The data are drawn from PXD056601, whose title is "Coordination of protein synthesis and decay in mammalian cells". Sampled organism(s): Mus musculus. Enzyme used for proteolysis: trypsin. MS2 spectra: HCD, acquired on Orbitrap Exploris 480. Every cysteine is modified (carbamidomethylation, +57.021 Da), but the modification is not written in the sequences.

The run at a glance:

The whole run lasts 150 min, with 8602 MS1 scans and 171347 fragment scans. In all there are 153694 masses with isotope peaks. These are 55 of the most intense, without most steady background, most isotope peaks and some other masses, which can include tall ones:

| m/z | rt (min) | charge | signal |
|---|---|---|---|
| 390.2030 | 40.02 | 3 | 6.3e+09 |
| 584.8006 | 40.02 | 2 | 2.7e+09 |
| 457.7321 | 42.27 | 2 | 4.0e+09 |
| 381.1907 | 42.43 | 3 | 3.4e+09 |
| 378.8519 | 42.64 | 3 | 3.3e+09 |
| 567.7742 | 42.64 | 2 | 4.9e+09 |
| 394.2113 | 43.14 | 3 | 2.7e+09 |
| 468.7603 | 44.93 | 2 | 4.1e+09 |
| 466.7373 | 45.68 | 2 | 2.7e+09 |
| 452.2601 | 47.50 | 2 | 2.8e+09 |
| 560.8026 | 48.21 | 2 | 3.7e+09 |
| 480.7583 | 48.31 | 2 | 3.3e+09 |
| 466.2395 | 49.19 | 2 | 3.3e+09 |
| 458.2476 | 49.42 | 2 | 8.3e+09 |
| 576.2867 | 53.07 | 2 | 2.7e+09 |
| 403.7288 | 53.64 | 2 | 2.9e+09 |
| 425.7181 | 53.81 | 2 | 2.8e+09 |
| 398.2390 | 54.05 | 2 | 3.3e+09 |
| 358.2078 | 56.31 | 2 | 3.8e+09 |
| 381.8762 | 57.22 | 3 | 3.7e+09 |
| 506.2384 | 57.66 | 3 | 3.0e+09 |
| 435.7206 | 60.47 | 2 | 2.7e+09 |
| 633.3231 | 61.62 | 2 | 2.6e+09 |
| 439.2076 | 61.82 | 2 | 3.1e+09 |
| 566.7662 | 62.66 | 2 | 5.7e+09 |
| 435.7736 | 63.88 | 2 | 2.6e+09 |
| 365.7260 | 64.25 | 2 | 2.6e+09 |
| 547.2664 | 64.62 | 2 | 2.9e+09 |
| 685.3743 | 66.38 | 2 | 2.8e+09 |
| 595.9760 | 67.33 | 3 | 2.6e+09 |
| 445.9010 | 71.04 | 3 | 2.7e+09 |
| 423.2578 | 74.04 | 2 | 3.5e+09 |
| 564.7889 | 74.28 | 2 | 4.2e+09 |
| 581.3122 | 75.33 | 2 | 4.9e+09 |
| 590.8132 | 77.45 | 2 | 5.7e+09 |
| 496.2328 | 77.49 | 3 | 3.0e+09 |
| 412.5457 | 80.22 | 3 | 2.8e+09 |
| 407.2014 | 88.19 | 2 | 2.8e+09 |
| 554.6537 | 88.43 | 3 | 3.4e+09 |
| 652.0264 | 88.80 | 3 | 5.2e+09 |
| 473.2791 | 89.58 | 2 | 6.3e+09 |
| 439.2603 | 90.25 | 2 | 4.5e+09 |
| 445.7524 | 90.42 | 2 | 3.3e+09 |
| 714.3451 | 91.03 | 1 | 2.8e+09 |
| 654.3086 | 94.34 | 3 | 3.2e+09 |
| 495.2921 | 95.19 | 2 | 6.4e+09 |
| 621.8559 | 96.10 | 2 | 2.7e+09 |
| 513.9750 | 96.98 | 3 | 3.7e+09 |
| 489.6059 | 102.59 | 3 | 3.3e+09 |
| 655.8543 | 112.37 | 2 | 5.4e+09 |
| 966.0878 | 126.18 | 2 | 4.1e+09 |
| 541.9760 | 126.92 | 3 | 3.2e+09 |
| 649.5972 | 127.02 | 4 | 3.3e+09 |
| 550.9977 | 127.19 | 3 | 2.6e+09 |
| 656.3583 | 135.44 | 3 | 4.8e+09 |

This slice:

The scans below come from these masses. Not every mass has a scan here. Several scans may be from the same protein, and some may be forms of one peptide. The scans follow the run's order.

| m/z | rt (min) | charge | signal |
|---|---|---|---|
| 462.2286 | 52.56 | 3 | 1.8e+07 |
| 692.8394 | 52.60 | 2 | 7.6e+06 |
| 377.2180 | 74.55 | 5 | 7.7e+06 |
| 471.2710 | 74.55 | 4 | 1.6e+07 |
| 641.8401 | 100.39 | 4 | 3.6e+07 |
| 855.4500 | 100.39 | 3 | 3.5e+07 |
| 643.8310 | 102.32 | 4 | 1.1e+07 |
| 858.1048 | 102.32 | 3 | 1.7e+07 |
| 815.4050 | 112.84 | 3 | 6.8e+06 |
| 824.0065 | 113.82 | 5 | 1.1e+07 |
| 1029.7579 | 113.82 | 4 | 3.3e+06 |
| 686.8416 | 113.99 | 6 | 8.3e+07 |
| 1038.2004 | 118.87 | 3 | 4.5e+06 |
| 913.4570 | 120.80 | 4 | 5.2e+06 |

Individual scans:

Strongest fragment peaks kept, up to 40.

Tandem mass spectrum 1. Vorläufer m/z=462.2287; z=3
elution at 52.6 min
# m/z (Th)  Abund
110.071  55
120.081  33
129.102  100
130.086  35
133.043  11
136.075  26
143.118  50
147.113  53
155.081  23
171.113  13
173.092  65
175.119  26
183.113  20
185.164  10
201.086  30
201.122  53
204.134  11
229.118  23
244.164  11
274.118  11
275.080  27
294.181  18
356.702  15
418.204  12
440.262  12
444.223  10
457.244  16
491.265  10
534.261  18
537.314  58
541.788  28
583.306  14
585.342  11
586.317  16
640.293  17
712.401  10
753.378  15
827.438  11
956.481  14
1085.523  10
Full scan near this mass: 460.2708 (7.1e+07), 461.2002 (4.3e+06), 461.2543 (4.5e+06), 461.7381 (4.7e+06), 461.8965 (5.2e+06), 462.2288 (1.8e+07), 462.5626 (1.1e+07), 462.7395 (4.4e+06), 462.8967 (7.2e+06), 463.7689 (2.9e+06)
Annotation:
y1	147.113
y2	294.181
y3	457.244
y4	585.342
y6	827.438
y7	956.481
y8	1085.523
b2	201.086
y1-H2O	129.102
y1-NH3	130.086
y8-H2O++	534.261
a2	173.092
immonium F	120.081
immonium Y	136.075
Proposed peptide: AEVEENQKYFK
Confidence in the match: 99%
Next best: none close

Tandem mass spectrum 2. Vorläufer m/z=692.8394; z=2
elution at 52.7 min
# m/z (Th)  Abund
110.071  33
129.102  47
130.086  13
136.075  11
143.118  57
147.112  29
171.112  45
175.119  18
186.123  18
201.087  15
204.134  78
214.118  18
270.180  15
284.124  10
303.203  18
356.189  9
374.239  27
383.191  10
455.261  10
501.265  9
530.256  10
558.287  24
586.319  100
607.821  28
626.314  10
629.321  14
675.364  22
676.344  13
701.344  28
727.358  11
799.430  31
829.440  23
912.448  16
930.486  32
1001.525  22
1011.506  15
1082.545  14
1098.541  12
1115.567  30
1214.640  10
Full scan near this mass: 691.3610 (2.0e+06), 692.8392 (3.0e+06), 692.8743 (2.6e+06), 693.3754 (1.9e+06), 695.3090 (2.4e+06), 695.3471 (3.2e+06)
Annotation:
y1	147.112
b2	201.087
y1-H2O	129.102
y1-NH3	130.086
immonium Y	136.075
Proposed peptide: AEVEENQKYFK
Confidence in the match: 60%
Next best: none close
Probable second peptide in the scan: GIVNATKDPDAVGK, charge 2, m/z 692.87; its peaks: b2 171.112, y2 204.134, b3 270.180, y3 303.203, y4 374.239, b5 455.261, y6 586.319, y7 701.344, b8 799.430, y8 829.440, y9 930.486, y10 1001.525, b10 1011.506, b11 1082.545, y11 1115.567, y12 1214.640

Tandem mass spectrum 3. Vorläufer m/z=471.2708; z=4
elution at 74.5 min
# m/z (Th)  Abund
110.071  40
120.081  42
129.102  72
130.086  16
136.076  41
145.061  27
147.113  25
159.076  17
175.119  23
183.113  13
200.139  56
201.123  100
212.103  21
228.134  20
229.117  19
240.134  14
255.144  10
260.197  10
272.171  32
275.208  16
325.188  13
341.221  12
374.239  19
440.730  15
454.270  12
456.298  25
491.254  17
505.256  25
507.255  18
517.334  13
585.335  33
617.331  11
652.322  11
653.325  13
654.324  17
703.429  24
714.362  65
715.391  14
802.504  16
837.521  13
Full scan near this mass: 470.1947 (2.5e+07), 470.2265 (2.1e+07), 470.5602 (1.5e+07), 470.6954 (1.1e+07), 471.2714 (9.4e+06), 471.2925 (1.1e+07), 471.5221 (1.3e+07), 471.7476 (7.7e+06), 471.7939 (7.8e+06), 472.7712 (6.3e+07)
Annotation:
y1	147.113
y2	275.208
y4	517.334
y6	703.429
y7	802.504
b2	159.076
b7	715.391
b9++	491.254
y1-H2O	129.102
y1-NH3	130.086
immonium H	110.071
Proposed peptide: TGETVKVEHVVSVLEKK
Confidence in the match: 99%
Next best: none close

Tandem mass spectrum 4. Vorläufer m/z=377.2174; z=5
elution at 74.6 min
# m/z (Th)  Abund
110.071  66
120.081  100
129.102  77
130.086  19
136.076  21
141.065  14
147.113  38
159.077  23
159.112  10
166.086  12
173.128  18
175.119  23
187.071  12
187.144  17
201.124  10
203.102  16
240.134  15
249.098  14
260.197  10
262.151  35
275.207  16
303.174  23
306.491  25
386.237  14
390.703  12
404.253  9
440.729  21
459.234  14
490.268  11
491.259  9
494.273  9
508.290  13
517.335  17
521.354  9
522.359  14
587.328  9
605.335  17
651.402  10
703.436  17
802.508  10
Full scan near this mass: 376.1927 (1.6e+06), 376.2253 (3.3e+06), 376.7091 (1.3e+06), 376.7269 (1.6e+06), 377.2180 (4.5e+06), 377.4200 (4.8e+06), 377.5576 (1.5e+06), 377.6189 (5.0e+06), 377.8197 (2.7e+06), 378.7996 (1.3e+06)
The same neutral mass as scan 3, in a different charge state and at about the same time. Recurring here: that scan's b2, b9++, y1, y2, y4, y6 and y7.
Annotation:
y1	147.113
y2	275.207
y3	404.253
y4	517.335
y6	703.436
y7	802.508
b2	159.077
b9++	491.259
y1-H2O	129.102
y1-NH3	130.086
y3-H2O	386.237
b2-H2O	141.065
KVEH internal	494.273
immonium H	110.071
Proposed peptide: TGETVKVEHVVSVLEKK
Confidence in the match: 99%
Next best: none close

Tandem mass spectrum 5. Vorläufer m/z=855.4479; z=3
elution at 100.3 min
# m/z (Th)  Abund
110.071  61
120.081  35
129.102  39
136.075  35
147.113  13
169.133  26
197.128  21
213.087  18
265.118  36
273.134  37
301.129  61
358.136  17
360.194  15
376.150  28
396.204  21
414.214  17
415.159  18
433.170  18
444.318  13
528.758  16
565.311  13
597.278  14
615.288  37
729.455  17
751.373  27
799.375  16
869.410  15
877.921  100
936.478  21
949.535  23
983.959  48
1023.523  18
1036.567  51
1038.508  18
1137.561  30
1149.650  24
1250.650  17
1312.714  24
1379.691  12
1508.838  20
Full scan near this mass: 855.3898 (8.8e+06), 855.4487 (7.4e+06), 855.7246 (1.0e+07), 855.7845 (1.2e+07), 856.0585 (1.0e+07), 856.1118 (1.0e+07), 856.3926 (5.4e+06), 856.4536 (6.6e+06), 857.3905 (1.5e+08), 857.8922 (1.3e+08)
Annotation:
y1	147.113
y4	444.318
y7	729.455
y9	949.535
y10	1036.567
y11	1149.650
y12	1312.714
y14	1508.838
b2	301.129
b3	414.214
b5	615.288
b7	799.375
b9++	528.758
y1-H2O	129.102
b3-H2O	396.204
b5-H2O	597.278
b9-H2O	1038.508
a2	273.134
PV-CO internal	169.133
PV internal	197.128
PVY internal	360.194
immonium H	110.071
immonium Y	136.075
Proposed peptide: HYISNPSKEPVYLSGYGVELAIK
Confidence in the match: 99%
Next best: none close
Probable second peptide in the scan: EYTGFPDPYDELNSGKGEGVAYR, charge 3, m/z 855.39; its peaks: y5 565.311, y7 751.373, y10 1023.523, y11 1137.561, y12 1250.650, y13 1379.691

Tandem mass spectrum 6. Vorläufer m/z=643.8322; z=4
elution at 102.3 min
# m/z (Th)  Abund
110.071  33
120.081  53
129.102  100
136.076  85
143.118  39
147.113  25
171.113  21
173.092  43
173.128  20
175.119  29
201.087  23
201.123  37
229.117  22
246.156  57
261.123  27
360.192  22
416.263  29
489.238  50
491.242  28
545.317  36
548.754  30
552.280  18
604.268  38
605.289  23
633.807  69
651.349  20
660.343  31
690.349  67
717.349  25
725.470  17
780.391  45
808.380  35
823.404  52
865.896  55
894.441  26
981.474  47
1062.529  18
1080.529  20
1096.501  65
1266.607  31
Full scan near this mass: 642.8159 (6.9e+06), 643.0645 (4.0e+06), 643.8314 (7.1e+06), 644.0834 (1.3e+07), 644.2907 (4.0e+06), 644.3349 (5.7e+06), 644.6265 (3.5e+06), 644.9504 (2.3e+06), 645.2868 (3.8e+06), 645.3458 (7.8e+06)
Annotation:
y1	147.113
y4	545.317
y5	660.343
y6	823.404
y7	894.441
y8	981.474
y8++	491.242
y9	1096.501
y9++	548.754
y11	1266.607
y11++	633.807
y12++	690.349
b4	552.280
b5	651.349
b6	780.391
b9	1080.529
y1-H2O	129.102
b9-H2O	1062.529
LG-CO internal	143.118
LG internal	171.113
SI-CO internal	173.128
SI internal	201.123
VE internal	229.117
YP internal	261.123
PYV internal	360.192
immonium Y	136.076
Proposed peptide: KYPYVEVNSILGIDSAYDQNRK
Confidence in the match: 99%
Next best: none close

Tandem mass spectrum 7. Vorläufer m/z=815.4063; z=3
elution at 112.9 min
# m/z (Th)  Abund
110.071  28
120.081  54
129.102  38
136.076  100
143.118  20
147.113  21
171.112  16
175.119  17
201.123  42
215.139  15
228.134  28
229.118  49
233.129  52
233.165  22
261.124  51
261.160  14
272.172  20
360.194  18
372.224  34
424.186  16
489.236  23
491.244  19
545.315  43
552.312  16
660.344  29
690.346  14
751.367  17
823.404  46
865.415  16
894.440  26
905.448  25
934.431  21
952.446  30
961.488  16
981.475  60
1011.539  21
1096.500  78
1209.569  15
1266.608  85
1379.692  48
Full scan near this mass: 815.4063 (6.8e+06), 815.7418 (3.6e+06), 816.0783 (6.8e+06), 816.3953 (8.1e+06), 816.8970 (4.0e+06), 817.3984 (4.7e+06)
Against scan 6, the neutral mass is about 128.10 Da lighter. Recurring here: that scan's y5, y6, y7, y8, y8++, y9, y11 and y12++. Shifted by that mass: that scan's b4 to 424.186 (b3 here), b9 to 952.446 (b8 here).
Annotation:
y1	147.113
y4	545.315
y5	660.344
y6	823.404
y7	894.440
y8	981.475
y8++	491.244
y9	1096.500
y11	1266.608
y12	1379.692
y12++	690.346
y17++	961.488
b2	261.124
b3	424.186
b6	751.367
b7	865.415
b8	952.446
y1-H2O	129.102
b8-H2O	934.431
a2	233.129
LG-CO internal	143.118
LG internal	171.112
SI internal	201.123
VE internal	229.118
PYV internal	360.194
PYVE internal	489.236
immonium Y	136.076
Proposed peptide: YPYVEVNSILGIDSAYDQNRK
Confidence in the match: 99%
Next best: none close

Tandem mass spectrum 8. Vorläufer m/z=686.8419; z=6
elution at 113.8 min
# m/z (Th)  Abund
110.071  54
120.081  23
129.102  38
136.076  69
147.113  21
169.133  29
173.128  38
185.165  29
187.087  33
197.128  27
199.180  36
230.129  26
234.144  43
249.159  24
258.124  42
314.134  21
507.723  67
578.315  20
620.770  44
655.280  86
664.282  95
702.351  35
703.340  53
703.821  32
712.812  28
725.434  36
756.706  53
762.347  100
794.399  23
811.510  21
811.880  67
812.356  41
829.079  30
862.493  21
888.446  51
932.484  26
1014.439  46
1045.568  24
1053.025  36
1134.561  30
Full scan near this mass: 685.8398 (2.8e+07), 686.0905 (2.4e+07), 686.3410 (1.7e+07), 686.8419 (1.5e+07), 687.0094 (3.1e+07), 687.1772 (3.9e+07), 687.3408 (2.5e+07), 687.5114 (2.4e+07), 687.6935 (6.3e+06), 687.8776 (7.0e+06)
Annotation:
y1	147.113
y2	234.144
y6	725.434
y7	862.493
y15++	888.446
y18++	1053.025
y18+++	702.351
y19++	1134.561
y19+++	756.706
y20+++	794.399
b9	1014.439
b9++	507.723
b11++	620.770
b12++	664.282
b13++	712.812
b14++	762.347
b15++	811.880
y1-H2O	129.102
b12-H2O++	655.280
PV-CO internal	169.133
PV internal	197.128
PES internal	314.134
immonium H	110.071
immonium F	120.081
immonium Y	136.076
Proposed peptide: GDHRYPSSNPESPVVILYSEIGHEEFSNIHHQLISK
Confidence in the match: 90%
Next best: none close

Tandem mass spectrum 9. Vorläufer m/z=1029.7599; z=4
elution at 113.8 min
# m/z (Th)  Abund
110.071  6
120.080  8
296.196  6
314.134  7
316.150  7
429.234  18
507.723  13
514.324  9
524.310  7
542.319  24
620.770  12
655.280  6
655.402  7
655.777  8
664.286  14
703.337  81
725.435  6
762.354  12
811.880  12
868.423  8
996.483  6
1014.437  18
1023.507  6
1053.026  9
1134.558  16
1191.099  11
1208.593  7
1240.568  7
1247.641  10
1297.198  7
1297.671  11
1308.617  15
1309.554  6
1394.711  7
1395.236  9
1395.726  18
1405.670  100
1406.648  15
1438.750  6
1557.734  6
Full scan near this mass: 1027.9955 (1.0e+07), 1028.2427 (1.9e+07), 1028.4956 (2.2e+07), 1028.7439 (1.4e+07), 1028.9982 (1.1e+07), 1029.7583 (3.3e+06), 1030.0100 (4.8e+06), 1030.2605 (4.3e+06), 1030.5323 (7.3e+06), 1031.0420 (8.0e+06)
Same neutral mass as scan 8, in a different charge state and at about the same time. Shared peaks include that scan's b9++, b11++, b12++, b14++, b15++, y6, y18++ and y19++.
Annotation:
y6	725.435
y18++	1053.026
y19++	1134.558
y20++	1191.099
y21++	1247.641
y24++	1395.236
y25++	1438.750
b9	1014.437
b9++	507.723
b11++	620.770
b12++	664.286
b14++	762.354
b15++	811.880
b16++	868.423
b12-H2O	1309.554
b12-H2O++	655.280
b12-NH3++	655.777
PVV internal	296.196
PES internal	314.134
immonium H	110.071
immonium F	120.080
y24++ isotope	1395.726
Proposed peptide: GDHRYPSSNPESPVVILYSEIGHEEFSNIHHQLISK
Confidence in the match: 90%
Next best: none close

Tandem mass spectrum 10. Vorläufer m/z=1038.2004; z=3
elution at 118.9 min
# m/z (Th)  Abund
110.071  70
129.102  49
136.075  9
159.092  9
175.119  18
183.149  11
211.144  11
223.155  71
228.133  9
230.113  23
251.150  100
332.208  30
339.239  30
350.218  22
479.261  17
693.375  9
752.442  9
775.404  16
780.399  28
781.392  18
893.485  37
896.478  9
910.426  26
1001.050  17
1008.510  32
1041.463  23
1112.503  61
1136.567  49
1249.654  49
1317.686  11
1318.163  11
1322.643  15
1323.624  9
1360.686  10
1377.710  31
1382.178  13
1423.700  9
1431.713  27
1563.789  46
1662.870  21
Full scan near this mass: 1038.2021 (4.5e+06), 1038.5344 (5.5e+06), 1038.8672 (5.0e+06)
Annotation:
y1	175.119
y7	780.399
y8	893.485
y9	1008.510
y10	1136.567
y11	1249.654
y12	1377.710
y13	1563.789
y14	1662.870
y17++	1001.050
y24++	1382.178
y25++	1431.713
b2	251.150
b3	350.218
b4	479.261
b8	910.426
b9	1041.463
b10	1112.503
b12	1322.643
b14++	775.404
y12-NH3	1360.686
b3-H2O	332.208
a2	223.155
PL-CO internal	183.149
PL internal	211.144
QT internal	230.113
PLK internal	339.239
PLKVWQ internal	752.442
immonium H	110.071
immonium W	159.092
Proposed peptide: HLVESTNEMAPLKVWQLQDLSFQTAAR
Confidence in the match: 99%
Next best: none close

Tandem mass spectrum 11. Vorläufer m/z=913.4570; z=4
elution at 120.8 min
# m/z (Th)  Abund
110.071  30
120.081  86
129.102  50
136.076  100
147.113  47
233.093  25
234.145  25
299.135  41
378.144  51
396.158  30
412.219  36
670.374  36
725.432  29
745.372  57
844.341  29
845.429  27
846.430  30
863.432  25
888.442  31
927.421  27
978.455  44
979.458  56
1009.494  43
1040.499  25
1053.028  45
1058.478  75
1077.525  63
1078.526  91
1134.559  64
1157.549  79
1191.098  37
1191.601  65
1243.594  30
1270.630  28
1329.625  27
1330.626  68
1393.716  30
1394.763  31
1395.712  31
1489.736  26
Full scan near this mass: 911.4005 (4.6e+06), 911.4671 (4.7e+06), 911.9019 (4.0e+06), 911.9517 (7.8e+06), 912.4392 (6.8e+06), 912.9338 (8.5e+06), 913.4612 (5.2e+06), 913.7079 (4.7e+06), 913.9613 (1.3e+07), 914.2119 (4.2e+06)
Relative to scan 8, the neutral mass is about 465.21 Da lighter. Shared peaks include scan 8's y1, y2, y6, y15++, y18++ and y19++.
Annotation:
y1	147.113
y2	234.145
y6	725.432
y15++	888.442
y18++	1053.028
y19++	1134.559
y20++	1191.098
b10	1058.478
b11	1157.549
b12	1270.630
y1-H2O	129.102
b8-H2O	844.341
b24-H2O++	1329.625
SNP internal	299.135
immonium H	110.071
immonium F	120.081
immonium Y	136.076
y20++ isotope	1191.601
Proposed peptide: YPSSNPESPVVILYSEIGHEEFSNIHHQLISK
Confidence in the match: 90%
Next best: none close

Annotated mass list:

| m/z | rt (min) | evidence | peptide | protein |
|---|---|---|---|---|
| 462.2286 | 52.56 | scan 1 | AEVEENQKYFK | Uggt1 |
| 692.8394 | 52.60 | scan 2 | AEVEENQKYFK (uncertain) | Uggt1, if the peptide is right |
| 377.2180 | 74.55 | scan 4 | TGETVKVEHVVSVLEKK | Uggt1 |
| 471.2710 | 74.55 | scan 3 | TGETVKVEHVVSVLEKK | Uggt1 |
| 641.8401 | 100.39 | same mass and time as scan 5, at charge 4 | HYISNPSKEPVYLSGYGVELAIK | Uggt1 |
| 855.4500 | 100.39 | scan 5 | HYISNPSKEPVYLSGYGVELAIK | Uggt1 |
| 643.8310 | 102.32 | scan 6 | KYPYVEVNSILGIDSAYDQNRK | Uggt1 |
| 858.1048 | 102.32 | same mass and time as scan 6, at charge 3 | KYPYVEVNSILGIDSAYDQNRK | Uggt1 |
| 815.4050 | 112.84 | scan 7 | YPYVEVNSILGIDSAYDQNRK | Uggt1 |
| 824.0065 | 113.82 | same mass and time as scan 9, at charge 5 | GDHRYPSSNPESPVVILYSEIGHEEFSNIHHQLISK | Uggt1 |
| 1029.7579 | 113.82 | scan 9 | GDHRYPSSNPESPVVILYSEIGHEEFSNIHHQLISK | Uggt1 |
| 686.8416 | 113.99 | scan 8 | GDHRYPSSNPESPVVILYSEIGHEEFSNIHHQLISK | Uggt1 |
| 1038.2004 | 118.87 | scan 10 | HLVESTNEMAPLKVWQLQDLSFQTAAR | Uggt1 |
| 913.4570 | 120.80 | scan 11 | YPSSNPESPVVILYSEIGHEEFSNIHHQLISK | Uggt1 |

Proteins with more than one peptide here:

- Scans 1, 3, 4, 5, 6, 7, 8, 9, 10 and 11: 8 peptides of UDP-glucose:glycoprotein glucosyltransferase 1 (Uggt1, Q6P5E4). These scans cover residues 182-217, 229-251, 307-333, 371-381 and 580-617 of its 1551 residues. Scan 2 may belong here too.